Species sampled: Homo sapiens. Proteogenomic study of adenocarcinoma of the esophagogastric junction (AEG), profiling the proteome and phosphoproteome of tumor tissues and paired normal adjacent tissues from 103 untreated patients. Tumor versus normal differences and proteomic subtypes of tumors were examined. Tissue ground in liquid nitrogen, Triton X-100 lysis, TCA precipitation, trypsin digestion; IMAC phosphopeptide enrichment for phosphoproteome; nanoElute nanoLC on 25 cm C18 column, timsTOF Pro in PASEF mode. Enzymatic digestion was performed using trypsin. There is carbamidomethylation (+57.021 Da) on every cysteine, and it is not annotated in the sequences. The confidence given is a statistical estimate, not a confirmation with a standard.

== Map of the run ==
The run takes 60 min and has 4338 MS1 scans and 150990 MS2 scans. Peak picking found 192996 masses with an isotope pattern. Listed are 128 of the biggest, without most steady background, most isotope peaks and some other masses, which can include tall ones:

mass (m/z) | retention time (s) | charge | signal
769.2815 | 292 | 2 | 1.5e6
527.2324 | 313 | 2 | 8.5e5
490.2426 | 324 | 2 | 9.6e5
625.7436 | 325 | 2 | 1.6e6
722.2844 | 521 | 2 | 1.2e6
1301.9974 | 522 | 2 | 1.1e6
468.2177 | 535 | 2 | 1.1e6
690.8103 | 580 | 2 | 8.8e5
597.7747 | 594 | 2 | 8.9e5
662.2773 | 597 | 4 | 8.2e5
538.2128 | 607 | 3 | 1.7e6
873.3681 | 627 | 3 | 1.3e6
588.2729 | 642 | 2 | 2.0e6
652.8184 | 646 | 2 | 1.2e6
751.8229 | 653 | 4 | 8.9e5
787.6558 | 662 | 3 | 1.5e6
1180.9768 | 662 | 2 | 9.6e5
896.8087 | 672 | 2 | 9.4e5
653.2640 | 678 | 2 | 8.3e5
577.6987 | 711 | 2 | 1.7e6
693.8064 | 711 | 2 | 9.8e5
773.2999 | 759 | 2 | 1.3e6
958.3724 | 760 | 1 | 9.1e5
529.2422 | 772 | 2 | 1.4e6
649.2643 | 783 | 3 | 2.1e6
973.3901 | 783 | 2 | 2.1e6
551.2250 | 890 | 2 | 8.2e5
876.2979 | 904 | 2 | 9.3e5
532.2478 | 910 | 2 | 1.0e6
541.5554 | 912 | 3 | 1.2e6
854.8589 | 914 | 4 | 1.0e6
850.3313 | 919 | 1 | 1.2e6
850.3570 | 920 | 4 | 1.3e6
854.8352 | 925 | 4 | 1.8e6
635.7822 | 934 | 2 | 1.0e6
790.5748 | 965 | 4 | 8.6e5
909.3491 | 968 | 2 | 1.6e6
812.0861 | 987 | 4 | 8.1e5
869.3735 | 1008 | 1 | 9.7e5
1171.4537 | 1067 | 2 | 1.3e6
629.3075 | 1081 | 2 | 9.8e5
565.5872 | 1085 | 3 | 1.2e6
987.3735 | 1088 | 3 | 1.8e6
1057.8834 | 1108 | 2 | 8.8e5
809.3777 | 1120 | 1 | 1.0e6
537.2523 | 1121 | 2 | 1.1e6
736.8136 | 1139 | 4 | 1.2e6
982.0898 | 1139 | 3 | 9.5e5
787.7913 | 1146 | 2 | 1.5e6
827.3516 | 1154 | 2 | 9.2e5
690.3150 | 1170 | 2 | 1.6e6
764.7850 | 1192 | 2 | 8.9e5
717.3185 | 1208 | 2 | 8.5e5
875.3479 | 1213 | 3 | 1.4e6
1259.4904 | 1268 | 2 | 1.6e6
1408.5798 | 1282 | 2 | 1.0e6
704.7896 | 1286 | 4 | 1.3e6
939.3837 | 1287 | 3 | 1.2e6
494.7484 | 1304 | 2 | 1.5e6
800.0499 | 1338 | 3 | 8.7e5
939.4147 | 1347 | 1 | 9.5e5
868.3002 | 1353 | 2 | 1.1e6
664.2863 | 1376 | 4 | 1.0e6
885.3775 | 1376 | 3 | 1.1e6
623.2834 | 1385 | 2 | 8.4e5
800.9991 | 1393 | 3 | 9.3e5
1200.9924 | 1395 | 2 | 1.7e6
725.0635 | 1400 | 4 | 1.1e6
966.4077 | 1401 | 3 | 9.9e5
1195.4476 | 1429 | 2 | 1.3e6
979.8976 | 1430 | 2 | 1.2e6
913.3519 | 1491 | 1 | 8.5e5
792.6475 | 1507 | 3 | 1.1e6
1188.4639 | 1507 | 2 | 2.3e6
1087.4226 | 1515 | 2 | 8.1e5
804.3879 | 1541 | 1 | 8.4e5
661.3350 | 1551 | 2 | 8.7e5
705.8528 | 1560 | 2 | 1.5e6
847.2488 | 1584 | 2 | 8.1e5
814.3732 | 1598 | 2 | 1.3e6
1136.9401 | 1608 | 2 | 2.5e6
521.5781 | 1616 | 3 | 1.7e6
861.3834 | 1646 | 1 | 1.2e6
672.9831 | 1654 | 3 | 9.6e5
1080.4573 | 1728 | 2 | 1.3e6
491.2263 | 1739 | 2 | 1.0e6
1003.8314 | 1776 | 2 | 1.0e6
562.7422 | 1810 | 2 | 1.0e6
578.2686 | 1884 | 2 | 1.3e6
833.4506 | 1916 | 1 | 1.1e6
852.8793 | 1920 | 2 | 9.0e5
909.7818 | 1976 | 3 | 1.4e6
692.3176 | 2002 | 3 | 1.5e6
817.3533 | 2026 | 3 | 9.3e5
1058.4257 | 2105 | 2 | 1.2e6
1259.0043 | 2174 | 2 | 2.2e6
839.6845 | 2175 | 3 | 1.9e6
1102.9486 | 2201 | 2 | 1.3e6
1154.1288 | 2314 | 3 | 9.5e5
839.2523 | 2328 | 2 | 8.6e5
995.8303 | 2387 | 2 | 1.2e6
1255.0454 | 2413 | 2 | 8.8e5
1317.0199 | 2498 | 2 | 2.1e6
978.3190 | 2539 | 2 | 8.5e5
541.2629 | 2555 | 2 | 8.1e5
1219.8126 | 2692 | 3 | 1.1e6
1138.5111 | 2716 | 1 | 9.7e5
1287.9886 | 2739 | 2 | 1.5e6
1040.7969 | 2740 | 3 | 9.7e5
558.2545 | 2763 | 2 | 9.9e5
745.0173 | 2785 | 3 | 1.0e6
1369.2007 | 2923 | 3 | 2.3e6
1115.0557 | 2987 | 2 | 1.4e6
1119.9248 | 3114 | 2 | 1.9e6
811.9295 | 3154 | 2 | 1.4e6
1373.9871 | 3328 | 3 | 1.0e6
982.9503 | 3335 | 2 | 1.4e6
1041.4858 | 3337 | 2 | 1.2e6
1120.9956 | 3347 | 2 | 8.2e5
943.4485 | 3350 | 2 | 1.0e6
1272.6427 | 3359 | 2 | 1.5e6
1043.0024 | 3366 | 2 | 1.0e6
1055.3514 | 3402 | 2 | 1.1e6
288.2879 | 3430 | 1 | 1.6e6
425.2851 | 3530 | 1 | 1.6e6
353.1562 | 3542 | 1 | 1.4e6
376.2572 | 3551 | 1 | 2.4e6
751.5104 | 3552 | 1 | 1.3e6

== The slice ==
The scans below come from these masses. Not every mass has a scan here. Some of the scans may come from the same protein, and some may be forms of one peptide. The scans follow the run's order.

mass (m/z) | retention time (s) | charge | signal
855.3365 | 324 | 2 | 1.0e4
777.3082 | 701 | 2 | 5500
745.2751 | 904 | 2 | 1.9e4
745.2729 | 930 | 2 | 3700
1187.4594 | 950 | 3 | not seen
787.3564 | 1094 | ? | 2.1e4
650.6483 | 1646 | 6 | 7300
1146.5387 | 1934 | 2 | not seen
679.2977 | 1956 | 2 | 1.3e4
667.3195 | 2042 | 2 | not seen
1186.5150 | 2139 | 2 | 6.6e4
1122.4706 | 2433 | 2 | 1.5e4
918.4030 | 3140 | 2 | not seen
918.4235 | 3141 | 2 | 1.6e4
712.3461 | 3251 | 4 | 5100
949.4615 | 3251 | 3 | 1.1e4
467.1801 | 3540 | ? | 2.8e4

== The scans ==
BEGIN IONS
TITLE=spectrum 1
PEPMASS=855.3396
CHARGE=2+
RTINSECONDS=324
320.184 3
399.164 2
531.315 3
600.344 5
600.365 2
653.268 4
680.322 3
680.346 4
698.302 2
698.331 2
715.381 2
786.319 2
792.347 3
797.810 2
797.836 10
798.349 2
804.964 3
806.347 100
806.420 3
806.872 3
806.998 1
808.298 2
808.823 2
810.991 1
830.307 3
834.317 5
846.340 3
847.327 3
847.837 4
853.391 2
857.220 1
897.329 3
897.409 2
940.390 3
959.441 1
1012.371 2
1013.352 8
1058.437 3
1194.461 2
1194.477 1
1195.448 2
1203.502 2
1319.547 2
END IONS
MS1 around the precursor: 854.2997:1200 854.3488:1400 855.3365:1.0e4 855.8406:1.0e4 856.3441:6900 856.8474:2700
Peptide candidates: {"RHDEDEDDS[Phospho]LKDR": 0.99}
Source protein: Protein furry homolog-like (FRYL, O94915)
Annotated peaks:
- 531.315: y4
- 600.344: y5-H3PO4
- 653.268: b5
- 680.322: y5-H2O
- 698.331: y5
- 715.381: y6-H3PO4
- 806.347: parent-H3PO4++
- 846.340: parent-H2O++
- 897.329: b7
- 959.441: y8-H3PO4
- 1012.371: b8
- 1194.461: b10-H3PO4
- 1203.502: y10-H3PO4

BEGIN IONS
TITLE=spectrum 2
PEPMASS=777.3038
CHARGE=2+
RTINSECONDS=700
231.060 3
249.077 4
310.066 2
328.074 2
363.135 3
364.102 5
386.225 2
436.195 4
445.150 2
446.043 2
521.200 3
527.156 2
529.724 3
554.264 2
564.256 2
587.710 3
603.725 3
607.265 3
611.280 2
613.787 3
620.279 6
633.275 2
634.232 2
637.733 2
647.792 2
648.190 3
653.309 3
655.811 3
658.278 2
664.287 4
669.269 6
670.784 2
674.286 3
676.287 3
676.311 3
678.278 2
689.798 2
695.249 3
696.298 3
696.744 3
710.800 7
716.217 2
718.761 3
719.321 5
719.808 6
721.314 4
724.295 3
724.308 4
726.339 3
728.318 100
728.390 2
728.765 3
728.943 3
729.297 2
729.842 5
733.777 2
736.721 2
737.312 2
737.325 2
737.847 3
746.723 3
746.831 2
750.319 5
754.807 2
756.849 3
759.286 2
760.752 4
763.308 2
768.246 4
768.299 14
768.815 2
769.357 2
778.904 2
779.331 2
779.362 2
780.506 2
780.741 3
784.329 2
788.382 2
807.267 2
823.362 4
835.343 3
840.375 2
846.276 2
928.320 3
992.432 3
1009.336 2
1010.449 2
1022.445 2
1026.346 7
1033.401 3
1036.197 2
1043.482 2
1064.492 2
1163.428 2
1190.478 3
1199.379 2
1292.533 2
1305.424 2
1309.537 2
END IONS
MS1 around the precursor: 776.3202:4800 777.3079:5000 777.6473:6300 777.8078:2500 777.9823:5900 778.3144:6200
Peptide candidates: {"SEFTSRDS[Phospho]QSSDK": 0.90}
Source protein: Vacuolar protein sorting-associated protein 11 homolog (VPS11, Q9H270)
Annotated peaks:
- 436.195: y4
- 564.256: y5
- 620.279: y11-H3PO4++
- 633.275: y6-H3PO4
- 637.733: b11-H2O++
- 669.269: y11++
- 695.249: b12-H2O++
- 728.318: parent-H3PO4++
- 733.777: y12++
- 768.299: parent-H2O++
- 823.362: b7
- 846.276: y7
- 1190.478: y10
- 1309.537: b12-H3PO4

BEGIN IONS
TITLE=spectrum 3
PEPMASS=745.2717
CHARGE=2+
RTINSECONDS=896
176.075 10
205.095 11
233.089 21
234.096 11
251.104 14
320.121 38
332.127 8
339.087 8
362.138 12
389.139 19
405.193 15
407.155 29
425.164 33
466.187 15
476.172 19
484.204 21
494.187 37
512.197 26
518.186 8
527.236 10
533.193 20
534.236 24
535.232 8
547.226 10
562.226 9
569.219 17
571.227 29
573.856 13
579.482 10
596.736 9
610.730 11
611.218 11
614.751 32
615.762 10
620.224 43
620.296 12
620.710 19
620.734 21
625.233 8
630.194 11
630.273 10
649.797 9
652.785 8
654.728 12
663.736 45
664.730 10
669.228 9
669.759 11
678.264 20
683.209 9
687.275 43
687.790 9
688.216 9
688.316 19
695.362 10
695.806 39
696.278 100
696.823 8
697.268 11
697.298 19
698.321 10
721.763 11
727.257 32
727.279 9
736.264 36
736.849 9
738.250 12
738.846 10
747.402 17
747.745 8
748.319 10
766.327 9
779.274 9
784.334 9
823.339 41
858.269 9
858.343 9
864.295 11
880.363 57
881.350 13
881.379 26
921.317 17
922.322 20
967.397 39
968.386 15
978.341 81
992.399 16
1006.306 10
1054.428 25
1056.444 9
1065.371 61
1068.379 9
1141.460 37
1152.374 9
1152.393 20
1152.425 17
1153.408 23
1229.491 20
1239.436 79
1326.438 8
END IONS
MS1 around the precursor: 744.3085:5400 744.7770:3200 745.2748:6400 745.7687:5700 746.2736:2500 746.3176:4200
Peptide candidates: {"YSSSSGGS[Phospho]YEEEK": 0.99}
Source protein: Protein furry homolog-like (FRYL, O94915)
Annotated peaks:
- 233.089: b2-H2O
- 251.104: b2
- 320.121: b3-H2O
- 405.193: y3
- 407.155: b4-H2O
- 425.164: b4
- 484.204: y9-H3PO4++
- 494.187: b5-H2O
- 512.197: b5
- 533.193: y9++
- 534.236: y4
- 569.219: b6
- 571.227: y11-H3PO4++
- 611.218: y11-H2O++
- 614.751: y12-H3PO4++
- 620.224: y11++
- 654.728: y12-H2O++
- 663.736: y12++
- 696.278: parent-H3PO4++
- 697.298: y5
- 736.264: parent-H2O++
- 766.327: y6-H3PO4
- 823.339: y7-H3PO4
- 864.295: y6
- 880.363: y8-H3PO4
- 921.317: y7
- 922.322: y7 M+1
- 967.397: y9-H3PO4
- 978.341: y8
- 1054.428: y10-H3PO4
- 1065.371: y9
- 1141.460: y11-H3PO4
- 1152.425: y10
- 1239.436: y11

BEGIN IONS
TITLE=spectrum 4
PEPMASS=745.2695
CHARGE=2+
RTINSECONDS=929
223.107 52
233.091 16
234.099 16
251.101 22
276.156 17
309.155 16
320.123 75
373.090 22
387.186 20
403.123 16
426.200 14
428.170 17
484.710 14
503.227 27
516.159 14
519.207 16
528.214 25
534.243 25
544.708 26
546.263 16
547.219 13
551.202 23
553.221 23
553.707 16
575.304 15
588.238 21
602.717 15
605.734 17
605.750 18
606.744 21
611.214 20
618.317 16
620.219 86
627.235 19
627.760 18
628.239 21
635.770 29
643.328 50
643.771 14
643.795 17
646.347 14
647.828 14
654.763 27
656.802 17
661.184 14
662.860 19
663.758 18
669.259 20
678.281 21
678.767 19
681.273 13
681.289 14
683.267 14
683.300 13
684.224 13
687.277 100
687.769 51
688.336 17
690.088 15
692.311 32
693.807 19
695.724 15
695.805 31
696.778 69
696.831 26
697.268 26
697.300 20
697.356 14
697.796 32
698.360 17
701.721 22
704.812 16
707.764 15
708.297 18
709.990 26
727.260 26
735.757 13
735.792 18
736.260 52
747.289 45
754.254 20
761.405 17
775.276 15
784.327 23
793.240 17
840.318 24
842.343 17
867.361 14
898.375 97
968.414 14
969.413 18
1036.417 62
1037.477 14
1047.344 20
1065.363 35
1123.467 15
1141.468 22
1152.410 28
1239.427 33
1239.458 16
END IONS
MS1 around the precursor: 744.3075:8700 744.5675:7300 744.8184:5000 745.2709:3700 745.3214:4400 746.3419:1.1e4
Same precursor as scan 3. A modification may sit on another residue here, which would move the fragments between the two sites. The peaks in common include scan 3's b2, y4, y5, y9, y10, y11 and y11++.
Peptide candidates: {"YSSSS[Phospho]GGSYEEEK": 0.90, "YSSS[Phospho]SGGSYEEEK": 0.05}
Localization is not certain.
Source protein: Protein furry homolog-like (FRYL, O94915)
Annotated peaks (top candidate):
- 223.107: a2
- 233.091: b2-H2O
- 251.101: b2
- 276.156: y2
- 320.123: b3-H2O
- 387.186: y3-H2O
- 534.243: y4
- 551.202: b6-H3PO4
- 611.214: y11-H2O++
- 620.219: y11++
- 697.300: y5
- 736.260: parent-H2O++
- 784.327: y6
- 793.240: b8
- 898.375: y8
- 1047.344: y9-H2O
- 1065.363: y9
- 1141.468: y11-H3PO4
- 1152.410: y10
- 1239.427: y11

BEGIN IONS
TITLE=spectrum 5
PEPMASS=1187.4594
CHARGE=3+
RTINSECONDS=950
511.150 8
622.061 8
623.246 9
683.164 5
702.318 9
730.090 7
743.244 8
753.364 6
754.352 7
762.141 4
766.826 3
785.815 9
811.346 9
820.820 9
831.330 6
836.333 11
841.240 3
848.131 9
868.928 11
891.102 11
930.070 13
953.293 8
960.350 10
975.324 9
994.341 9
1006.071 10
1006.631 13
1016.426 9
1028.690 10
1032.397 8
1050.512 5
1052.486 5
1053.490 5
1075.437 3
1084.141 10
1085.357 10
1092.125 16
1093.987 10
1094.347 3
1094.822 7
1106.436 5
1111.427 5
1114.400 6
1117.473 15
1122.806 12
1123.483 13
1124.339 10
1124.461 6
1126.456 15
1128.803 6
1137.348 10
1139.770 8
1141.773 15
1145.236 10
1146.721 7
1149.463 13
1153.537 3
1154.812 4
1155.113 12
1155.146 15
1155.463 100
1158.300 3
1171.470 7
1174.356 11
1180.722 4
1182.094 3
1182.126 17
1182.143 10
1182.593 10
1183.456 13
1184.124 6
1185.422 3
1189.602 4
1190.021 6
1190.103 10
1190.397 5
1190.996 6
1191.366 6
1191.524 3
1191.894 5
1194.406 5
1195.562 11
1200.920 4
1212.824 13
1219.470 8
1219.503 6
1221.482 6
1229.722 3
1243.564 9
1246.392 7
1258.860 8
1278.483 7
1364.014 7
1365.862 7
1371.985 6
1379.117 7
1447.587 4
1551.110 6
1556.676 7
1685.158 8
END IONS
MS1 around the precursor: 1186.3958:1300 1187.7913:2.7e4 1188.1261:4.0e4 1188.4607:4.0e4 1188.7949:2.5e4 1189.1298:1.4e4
Peptide candidates: unassigned

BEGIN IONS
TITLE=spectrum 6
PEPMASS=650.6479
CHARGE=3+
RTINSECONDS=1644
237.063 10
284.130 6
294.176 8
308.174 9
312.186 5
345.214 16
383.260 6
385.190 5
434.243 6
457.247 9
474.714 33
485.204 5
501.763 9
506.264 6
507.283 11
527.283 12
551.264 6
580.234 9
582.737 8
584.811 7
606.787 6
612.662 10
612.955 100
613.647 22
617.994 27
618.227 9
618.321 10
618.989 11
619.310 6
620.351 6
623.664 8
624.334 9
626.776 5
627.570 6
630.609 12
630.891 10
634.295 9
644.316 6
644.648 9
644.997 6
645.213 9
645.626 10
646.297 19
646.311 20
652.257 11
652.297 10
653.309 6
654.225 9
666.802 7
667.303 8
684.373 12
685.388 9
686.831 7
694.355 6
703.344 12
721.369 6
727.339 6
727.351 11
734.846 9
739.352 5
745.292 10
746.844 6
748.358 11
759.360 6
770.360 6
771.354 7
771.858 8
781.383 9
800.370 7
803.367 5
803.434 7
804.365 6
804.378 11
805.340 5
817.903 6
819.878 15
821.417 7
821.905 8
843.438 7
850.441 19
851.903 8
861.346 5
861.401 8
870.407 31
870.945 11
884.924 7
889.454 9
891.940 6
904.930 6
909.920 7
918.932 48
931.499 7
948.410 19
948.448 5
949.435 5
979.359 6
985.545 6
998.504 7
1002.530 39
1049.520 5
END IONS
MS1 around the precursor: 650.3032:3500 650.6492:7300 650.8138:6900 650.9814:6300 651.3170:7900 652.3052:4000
Peptide candidates: no peptide assigned

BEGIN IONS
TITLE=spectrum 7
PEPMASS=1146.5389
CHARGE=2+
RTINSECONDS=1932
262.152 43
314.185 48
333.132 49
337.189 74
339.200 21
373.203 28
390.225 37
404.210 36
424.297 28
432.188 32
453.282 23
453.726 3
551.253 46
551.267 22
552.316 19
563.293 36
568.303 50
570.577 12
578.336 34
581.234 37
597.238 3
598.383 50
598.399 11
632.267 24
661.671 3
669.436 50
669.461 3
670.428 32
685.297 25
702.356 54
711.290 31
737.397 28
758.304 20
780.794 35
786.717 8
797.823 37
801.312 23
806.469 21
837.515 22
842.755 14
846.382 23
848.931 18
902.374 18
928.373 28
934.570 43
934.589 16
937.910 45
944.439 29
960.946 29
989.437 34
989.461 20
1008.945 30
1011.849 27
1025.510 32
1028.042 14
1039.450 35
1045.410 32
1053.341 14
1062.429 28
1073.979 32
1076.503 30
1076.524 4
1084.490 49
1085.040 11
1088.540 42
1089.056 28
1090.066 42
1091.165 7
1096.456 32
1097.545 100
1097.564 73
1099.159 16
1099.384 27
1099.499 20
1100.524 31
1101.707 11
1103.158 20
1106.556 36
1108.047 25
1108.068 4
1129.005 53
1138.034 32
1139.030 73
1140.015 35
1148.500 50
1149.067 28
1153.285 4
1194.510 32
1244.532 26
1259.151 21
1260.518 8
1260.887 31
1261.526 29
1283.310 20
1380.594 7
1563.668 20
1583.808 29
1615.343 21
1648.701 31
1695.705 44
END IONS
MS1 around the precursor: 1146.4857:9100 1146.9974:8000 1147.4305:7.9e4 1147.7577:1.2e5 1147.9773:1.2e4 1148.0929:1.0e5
Peptide candidates: {"KRESESESDET[Phospho]PPAAPQLIK": 0.45, "KRESESES[Phospho]DETPPAAPQLIK": 0.35}
Localization is not certain.
Source protein: H/ACA ribonucleoprotein complex subunit DKC1 (DKC1, O60832), if the peptide is right
Annotated peaks (top candidate):
- 598.399: y5
- 669.436: y6
- 837.515: y8
- 846.382: b7
- 934.570: y9
- 1073.979: y19-NH3++
- 1097.545: parent-H3PO4++
- 1097.564: y10-H2O
- 1138.034: parent-NH3++
- 1260.518: b11-H3PO4

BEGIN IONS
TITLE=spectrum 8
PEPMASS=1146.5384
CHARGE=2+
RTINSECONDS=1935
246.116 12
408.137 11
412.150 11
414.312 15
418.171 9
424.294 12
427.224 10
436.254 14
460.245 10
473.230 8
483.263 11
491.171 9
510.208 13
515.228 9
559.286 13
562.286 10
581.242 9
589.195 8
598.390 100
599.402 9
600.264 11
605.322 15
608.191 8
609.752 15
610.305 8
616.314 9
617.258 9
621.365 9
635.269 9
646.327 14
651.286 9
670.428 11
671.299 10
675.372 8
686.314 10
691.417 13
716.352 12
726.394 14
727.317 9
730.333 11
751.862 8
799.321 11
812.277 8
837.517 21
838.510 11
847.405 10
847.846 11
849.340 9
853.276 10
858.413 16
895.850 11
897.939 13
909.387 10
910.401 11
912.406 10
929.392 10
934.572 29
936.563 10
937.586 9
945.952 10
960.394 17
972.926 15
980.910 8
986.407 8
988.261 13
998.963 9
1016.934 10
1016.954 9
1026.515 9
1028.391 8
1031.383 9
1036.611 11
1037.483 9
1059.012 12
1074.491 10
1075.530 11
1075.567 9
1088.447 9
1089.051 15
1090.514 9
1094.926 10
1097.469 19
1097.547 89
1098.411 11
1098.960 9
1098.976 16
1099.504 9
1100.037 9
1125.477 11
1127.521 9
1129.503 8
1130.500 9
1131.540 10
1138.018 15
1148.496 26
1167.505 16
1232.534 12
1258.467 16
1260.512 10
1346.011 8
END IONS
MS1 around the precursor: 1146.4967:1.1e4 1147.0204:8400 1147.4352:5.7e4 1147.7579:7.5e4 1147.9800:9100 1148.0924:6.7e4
Peptide candidates: {"KRES[Phospho]ESESDETPPAAPQLIK": 0.45, "KRESESESDET[Phospho]PPAAPQLIK": 0.25, "KRESESES[Phospho]DETPPAAPQLIK": 0.10, "KRESES[Phospho]ESDETPPAAPQLIK": 0.10}
Localization is not certain.
Source protein: H/ACA ribonucleoprotein complex subunit DKC1 (DKC1, O60832)
Annotated peaks (top candidate):
- 483.263: b4-H3PO4
- 581.242: b4
- 598.390: y5
- 837.517: y8
- 847.846: b15++
- 934.572: y9
- 960.394: b17++
- 1016.954: b18++
- 1097.547: parent-H3PO4++
- 1138.018: parent-NH3++

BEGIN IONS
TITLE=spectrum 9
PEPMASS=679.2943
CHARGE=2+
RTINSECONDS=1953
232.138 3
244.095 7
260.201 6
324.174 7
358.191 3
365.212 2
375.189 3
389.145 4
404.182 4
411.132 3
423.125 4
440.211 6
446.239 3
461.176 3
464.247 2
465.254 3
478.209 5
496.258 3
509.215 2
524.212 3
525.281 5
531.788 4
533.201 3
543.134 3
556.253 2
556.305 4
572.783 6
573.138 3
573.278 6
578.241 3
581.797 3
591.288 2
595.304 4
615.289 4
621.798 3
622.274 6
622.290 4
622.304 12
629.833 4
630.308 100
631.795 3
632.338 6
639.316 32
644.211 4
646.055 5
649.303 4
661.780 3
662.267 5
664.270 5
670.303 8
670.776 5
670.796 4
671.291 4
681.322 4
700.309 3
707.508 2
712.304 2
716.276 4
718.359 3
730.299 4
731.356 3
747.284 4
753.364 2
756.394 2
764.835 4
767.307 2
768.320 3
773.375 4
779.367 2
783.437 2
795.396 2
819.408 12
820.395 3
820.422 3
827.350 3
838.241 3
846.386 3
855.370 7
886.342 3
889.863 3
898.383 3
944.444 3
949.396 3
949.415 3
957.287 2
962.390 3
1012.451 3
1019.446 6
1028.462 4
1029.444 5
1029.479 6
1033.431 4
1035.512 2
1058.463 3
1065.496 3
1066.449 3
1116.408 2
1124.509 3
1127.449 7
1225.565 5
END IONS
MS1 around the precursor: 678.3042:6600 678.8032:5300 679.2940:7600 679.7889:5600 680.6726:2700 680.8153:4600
Peptide candidates: {"RS[Phospho]NTLDIMDGR": 0.50, "RSNT[Phospho]LDIMDGR": 0.35}
Localization is not certain.
Source protein: Protein furry homolog-like (FRYL, O94915), if the peptide is right
Annotated peaks (top candidate):
- 232.138: y2
- 461.176: y4-NH3
- 478.209: y4
- 573.278: y5-H2O
- 591.288: y5
- 630.308: parent-H3PO4++
- 670.303: parent-H2O++
- 670.796: parent-NH3++
- 767.307: b6
- 819.408: y7

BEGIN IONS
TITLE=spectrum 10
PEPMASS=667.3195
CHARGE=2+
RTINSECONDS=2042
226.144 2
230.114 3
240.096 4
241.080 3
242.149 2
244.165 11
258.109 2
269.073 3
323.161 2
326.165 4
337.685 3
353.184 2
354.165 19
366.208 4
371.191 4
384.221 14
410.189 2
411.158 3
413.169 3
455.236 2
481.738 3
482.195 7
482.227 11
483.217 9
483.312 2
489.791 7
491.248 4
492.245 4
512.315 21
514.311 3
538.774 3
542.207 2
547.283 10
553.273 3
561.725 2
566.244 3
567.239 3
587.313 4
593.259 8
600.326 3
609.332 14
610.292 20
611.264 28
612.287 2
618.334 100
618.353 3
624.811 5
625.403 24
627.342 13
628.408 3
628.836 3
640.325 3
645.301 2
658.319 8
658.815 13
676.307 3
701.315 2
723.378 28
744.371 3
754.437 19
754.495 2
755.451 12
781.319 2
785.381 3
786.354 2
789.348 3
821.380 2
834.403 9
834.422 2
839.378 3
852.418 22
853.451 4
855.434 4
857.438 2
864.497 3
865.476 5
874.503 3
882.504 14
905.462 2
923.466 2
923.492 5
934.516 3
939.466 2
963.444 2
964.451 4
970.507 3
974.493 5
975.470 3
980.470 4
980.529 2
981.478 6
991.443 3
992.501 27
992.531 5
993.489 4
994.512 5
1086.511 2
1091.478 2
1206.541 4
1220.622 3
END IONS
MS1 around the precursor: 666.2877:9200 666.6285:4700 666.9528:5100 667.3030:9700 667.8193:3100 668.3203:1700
Peptide candidates: {"[Gln->pyro-Glu]-QEIQELKAS[Phospho]PK": 0.99}
Source protein: Vacuolar protein sorting-associated protein 11 homolog (VPS11, Q9H270)
Annotated peaks:
- 230.114: internal QE-CO
- 240.096: internal QE-H2O
- 241.080: b2
- 242.149: internal IQ
- 244.165: y2
- 258.109: internal QE
- 326.165: a3
- 353.184: y6-H2O++
- 354.165: b3
- 371.191: internal EIQ
- 384.221: y4-H3PO4
- 411.158: y3
- 481.738: y8-H2O++
- 482.195: y4
- 482.227: b4
- 512.315: y5-H3PO4
- 538.774: y9-NH3++
- 547.283: y9++
- 593.259: b5-H2O
- 610.292: y5
- 611.264: b5
- 618.334: parent-H3PO4++
- 625.403: y6-H3PO4
- 658.319: parent-H2O++
- 658.815: parent-NH3++
- 723.378: y6
- 754.437: y7-H3PO4
- 834.403: y7-H2O
- 834.422: b7-H2O
- 852.418: y7
- 882.504: y8-H3PO4
- 905.462: b8-H2O
- 923.492: b8
- 963.444: y8-NH3
- 980.470: y8
- 992.501: b9-H3PO4

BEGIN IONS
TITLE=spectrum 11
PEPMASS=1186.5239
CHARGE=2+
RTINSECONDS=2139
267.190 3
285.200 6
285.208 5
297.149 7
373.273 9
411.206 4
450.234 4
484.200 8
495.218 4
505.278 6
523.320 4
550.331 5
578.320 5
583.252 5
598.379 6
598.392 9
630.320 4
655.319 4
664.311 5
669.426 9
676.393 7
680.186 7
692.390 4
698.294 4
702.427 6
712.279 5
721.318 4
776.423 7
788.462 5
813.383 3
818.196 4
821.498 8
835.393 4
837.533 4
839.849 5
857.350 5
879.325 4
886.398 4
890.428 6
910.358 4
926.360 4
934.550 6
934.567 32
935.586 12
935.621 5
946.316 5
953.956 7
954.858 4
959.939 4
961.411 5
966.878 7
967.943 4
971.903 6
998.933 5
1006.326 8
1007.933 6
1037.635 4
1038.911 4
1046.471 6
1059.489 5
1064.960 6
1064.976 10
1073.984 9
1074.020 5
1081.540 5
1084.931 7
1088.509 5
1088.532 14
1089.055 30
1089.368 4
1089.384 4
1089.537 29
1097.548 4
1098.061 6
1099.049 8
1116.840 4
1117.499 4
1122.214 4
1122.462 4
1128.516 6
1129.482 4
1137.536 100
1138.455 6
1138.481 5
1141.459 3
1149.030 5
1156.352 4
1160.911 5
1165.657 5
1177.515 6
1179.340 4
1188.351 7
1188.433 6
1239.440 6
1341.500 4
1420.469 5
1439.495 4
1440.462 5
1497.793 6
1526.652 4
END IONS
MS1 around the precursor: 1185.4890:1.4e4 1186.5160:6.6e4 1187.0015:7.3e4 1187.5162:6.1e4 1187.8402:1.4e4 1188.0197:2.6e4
Peptide candidates: {"KRESES[Phospho]ES[Phospho]DETPPAAPQLIK": 0.55, "KRES[Phospho]ESES[Phospho]DETPPAAPQLIK": 0.15, "KRESESES[Phospho]DET[Phospho]PPAAPQLIK": 0.10, "KRESES[Phospho]ESDET[Phospho]PPAAPQLIK": 0.05}
Localization is not certain.
Source protein: H/ACA ribonucleoprotein complex subunit DKC1 (DKC1, O60832)
Annotated peaks (top candidate):
- 267.190: b2-H2O
- 285.200: b2
- 598.392: y5
- 630.320: b5
- 669.426: y6
- 837.533: y8
- 879.325: b15-NH3++
- 926.360: b7
- 934.567: y9
- 1007.933: b18-H3PO4++
- 1122.462: y19++
- 1137.536: parent-H3PO4++
- 1177.515: parent-H2O++
- 1239.440: b10-H3PO4
- 1420.469: b11-H2O

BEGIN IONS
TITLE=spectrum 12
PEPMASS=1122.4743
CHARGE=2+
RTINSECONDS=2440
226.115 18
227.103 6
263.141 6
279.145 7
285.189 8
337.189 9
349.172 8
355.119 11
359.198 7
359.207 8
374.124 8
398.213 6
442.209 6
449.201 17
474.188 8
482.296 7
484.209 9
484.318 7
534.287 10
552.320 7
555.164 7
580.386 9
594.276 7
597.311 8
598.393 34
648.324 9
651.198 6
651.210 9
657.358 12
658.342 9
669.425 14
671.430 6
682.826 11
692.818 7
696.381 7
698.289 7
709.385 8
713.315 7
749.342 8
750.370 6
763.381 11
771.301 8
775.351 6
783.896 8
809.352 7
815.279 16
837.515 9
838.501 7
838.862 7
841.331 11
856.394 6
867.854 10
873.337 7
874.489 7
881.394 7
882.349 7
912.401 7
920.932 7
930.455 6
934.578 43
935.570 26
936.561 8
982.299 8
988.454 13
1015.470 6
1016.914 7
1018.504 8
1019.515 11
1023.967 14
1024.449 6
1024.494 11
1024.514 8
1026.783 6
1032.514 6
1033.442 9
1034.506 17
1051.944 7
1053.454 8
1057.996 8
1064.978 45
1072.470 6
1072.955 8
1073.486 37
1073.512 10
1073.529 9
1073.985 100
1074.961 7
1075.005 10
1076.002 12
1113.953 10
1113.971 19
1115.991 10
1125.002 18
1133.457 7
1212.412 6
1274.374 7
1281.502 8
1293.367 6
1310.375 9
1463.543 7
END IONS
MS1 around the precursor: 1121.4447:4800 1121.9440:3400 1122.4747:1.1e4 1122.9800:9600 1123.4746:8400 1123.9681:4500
Peptide candidates: {"RES[Phospho]ES[Phospho]ESDETPPAAPQLIK": 0.60, "RES[Phospho]ESES[Phospho]DETPPAAPQLIK": 0.15, "RESES[Phospho]ES[Phospho]DETPPAAPQLIK": 0.05}
Localization is not certain.
Source protein: H/ACA ribonucleoprotein complex subunit DKC1 (DKC1, O60832), if the peptide is right
Annotated peaks (top candidate):
- 484.209: b4-H3PO4
- 598.393: y5
- 651.210: b5-H3PO4
- 669.425: y6
- 837.515: y8
- 1073.486: parent-H3PO4++
- 1113.953: parent-NH3++
- 1310.375: b10

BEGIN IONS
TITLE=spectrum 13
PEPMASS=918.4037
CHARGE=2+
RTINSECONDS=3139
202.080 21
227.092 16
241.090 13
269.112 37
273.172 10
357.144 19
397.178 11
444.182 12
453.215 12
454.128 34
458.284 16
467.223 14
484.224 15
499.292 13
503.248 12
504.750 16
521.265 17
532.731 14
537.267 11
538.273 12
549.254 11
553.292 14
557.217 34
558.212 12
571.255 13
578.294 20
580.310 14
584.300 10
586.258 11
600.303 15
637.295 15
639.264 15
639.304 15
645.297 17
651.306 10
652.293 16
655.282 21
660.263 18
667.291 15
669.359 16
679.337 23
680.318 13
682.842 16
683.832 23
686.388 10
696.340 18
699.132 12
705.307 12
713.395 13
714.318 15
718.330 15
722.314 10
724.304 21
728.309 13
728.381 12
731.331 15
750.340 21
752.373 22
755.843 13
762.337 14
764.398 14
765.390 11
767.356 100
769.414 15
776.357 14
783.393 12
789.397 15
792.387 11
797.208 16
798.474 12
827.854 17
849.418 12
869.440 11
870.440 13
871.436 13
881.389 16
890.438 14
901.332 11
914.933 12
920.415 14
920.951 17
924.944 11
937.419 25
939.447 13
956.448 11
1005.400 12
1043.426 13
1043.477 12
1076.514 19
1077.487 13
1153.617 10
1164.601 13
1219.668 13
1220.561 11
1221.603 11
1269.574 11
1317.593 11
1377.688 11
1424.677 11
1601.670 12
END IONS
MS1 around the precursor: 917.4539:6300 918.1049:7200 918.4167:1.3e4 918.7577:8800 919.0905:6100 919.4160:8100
Peptide candidates: {"STGQLNLSTS[Phospho]PINSSSY": 0.20, "STGQLNLS[Phospho]TSPINSSSY": 0.15}
Localization is not certain.
Source protein: Protein furry homolog-like (FRYL, O94915), if the peptide is right
Annotated peaks (top candidate):
- 269.112: y2
- 357.144: b4-NH3
- 557.217: y5
- 652.293: y6-H2O
- 750.340: y7-NH3
- 767.356: y7
- 783.393: b8-H2O
- 937.419: y9-H3PO4

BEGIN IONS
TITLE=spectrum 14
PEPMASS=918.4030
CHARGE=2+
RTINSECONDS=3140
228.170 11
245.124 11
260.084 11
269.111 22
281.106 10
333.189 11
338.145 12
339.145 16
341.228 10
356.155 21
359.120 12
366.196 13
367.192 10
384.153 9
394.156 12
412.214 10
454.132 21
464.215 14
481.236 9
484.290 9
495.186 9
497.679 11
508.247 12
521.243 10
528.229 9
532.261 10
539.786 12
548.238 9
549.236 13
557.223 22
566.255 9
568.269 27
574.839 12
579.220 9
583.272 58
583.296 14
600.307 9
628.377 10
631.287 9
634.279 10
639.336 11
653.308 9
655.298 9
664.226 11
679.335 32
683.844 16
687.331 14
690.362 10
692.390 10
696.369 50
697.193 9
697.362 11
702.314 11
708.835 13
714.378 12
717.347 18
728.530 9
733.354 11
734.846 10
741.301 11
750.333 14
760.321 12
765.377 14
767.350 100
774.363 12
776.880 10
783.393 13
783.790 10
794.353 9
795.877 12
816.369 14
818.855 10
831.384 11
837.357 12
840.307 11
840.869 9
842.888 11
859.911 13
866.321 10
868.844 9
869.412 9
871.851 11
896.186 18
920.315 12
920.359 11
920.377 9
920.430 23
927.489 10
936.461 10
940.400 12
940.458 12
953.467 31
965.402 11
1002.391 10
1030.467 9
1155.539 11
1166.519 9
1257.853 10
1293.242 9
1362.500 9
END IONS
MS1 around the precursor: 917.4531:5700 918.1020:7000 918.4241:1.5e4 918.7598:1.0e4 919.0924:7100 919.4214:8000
Peptide candidates: {"S[Phospho]TGQLNLSTSPINSSSY": 0.80, "ST[Phospho]GQLNLSTSPINSSSY": 0.15}
Localization is not certain.
Source protein: Protein furry homolog-like (FRYL, O94915)
Annotated peaks (top candidate):
- 269.111: y2
- 356.155: b4-H3PO4
- 454.132: b4
- 557.223: y5
- 583.272: b6-H3PO4
- 664.226: b6-NH3
- 696.369: b7-H3PO4
- 750.333: y7-NH3
- 767.350: y7
- 783.393: b8-H3PO4
- 794.353: b7
- 837.357: y8-NH3
- 869.412: parent-H3PO4++
- 965.402: b9-NH3
- 1155.539: y11
- 1166.519: b11

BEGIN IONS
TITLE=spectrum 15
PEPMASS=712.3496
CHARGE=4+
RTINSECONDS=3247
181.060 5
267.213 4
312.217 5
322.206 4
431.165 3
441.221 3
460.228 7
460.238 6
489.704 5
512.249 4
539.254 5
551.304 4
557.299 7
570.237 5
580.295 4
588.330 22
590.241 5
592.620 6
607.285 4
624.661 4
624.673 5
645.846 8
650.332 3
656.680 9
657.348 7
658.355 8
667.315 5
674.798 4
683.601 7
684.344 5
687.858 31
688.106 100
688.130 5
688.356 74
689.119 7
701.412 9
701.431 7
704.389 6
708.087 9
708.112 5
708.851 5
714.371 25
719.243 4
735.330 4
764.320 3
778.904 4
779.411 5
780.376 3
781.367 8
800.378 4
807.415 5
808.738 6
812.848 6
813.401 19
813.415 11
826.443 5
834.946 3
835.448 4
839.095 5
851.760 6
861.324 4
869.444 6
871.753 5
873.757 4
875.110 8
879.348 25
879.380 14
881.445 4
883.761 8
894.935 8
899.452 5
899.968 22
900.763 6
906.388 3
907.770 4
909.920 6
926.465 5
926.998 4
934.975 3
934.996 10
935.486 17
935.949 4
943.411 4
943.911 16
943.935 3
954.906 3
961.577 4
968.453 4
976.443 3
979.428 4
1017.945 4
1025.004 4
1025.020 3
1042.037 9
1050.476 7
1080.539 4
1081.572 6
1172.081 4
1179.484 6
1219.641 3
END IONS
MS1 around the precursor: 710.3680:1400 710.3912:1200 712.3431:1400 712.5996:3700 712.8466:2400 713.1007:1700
Peptide candidates: {"KS[Phospho]LPEEDVAEIQHAEEFLIKPESK": 0.99}
Source protein: H/ACA ribonucleoprotein complex subunit DKC1 (DKC1, O60832)
Annotated peaks:
- 431.165: b7-H2O++
- 460.238: y4
- 489.704: b8++
- 570.237: internal PEEDV
- 588.330: y5
- 645.846: y11++
- 656.680: y17+++
- 687.858: parent-H3PO4++++
- 701.412: y6
- 708.087: parent-NH3++++
- 714.371: y12++
- 764.320: b6
- 781.367: b7-H3PO4
- 813.401: y21+++
- 826.443: y14-NH3++
- 834.946: y14++
- 835.448: y14++ M+1
- 861.324: b7-H2O
- 871.753: b22+++
- 879.348: b7
- 899.452: y15++
- 900.763: b23+++
- 926.465: y16-NH3++
- 934.996: y16++
- 943.411: b16++
- 961.577: y8
- 1042.037: y18++
- 1219.641: y10

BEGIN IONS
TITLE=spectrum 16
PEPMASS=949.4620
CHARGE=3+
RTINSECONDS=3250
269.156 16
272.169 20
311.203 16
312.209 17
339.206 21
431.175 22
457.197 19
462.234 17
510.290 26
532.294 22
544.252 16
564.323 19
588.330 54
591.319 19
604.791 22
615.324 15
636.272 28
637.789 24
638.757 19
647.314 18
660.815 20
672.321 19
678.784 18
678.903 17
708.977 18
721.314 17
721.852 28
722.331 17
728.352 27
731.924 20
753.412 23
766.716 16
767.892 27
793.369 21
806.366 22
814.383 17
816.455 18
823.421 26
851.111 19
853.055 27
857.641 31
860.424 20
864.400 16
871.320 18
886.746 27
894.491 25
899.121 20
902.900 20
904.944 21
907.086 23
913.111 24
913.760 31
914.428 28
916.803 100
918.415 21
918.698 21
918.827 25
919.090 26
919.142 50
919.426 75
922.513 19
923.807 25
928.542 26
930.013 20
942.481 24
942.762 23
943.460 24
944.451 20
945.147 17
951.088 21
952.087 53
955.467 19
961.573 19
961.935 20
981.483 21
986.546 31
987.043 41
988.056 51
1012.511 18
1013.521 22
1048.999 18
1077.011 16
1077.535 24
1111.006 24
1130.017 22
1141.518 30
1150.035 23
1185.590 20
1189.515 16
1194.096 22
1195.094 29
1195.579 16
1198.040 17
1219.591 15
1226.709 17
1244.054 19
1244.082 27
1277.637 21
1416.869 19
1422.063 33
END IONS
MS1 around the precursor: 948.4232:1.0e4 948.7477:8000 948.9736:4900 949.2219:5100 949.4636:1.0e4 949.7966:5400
Peptide candidates: {"KS[Phospho]LPEEDVAEIQHAEEFLIKPESK": 0.90}
Source protein: H/ACA ribonucleoprotein complex subunit DKC1 (DKC1, O60832)
Annotated peaks:
- 269.156: b5-H3PO4++
- 311.203: b3-H3PO4
- 431.175: b7-H2O++
- 588.330: y5
- 637.789: b11-NH3++
- 814.383: b14++
- 916.803: parent-H3PO4+++
- 943.460: parent-H2O+++
- 961.573: y8
- 1130.017: b19++
- 1185.590: b20-NH3++
- 1194.096: b20++
- 1219.591: y21++

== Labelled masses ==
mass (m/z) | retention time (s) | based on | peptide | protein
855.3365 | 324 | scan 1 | RHDEDEDDS[Phospho]LKDR | FRYL
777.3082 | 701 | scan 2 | SEFTSRDS[Phospho]QSSDK | VPS11
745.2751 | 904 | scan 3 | YSSSSGGS[Phospho]YEEEK | FRYL
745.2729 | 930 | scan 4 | YSSSS[Phospho]GGSYEEEK (site uncertain) | FRYL
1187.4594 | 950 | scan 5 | no label | -
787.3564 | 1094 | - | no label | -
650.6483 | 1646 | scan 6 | no label | -
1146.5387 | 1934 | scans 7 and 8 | KRESESESDET[Phospho]PPAAPQLIK (only a guess) | DKC1, if the peptide is right
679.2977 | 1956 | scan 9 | RS[Phospho]NTLDIMDGR (only a guess) | FRYL, if the peptide is right
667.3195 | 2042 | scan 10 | [Gln->pyro-Glu]-QEIQELKAS[Phospho]PK | VPS11
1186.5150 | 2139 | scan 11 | KRESES[Phospho]ES[Phospho]DETPPAAPQLIK (site uncertain) | DKC1
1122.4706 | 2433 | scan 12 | RES[Phospho]ES[Phospho]ESDETPPAAPQLIK (uncertain) | DKC1, if the peptide is right
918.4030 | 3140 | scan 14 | S[Phospho]TGQLNLSTSPINSSSY (site uncertain) | FRYL
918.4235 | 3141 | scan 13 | STGQLNLSTS[Phospho]PINSSSY (only a guess) | FRYL, if the peptide is right
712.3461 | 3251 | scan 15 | KS[Phospho]LPEEDVAEIQHAEEFLIKPESK | DKC1
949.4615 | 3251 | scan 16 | KS[Phospho]LPEEDVAEIQHAEEFLIKPESK | DKC1
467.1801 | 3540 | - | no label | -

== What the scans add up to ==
- Scans 1, 3, 4 and 14: 3 peptides of Protein furry homolog-like (FRYL, O94915). These scans cover residues 1329-1341, 1532-1544 and 1914-1930 of its 3013 residues. Scans 9 and 13 may belong here too.
- Scans 2 and 10: 2 peptides of Vacuolar protein sorting-associated protein 11 homolog (VPS11, Q9H270). These scans cover residues 296-308 and 805-815 of its 941 residues.
- Scans 8, 11, 15 and 16: 2 peptides of H/ACA ribonucleoprotein complex subunit DKC1 (DKC1, O60832). These scans cover residues 20-43 and 448-467 of its 514 residues. Scans 7 and 12 may belong here too.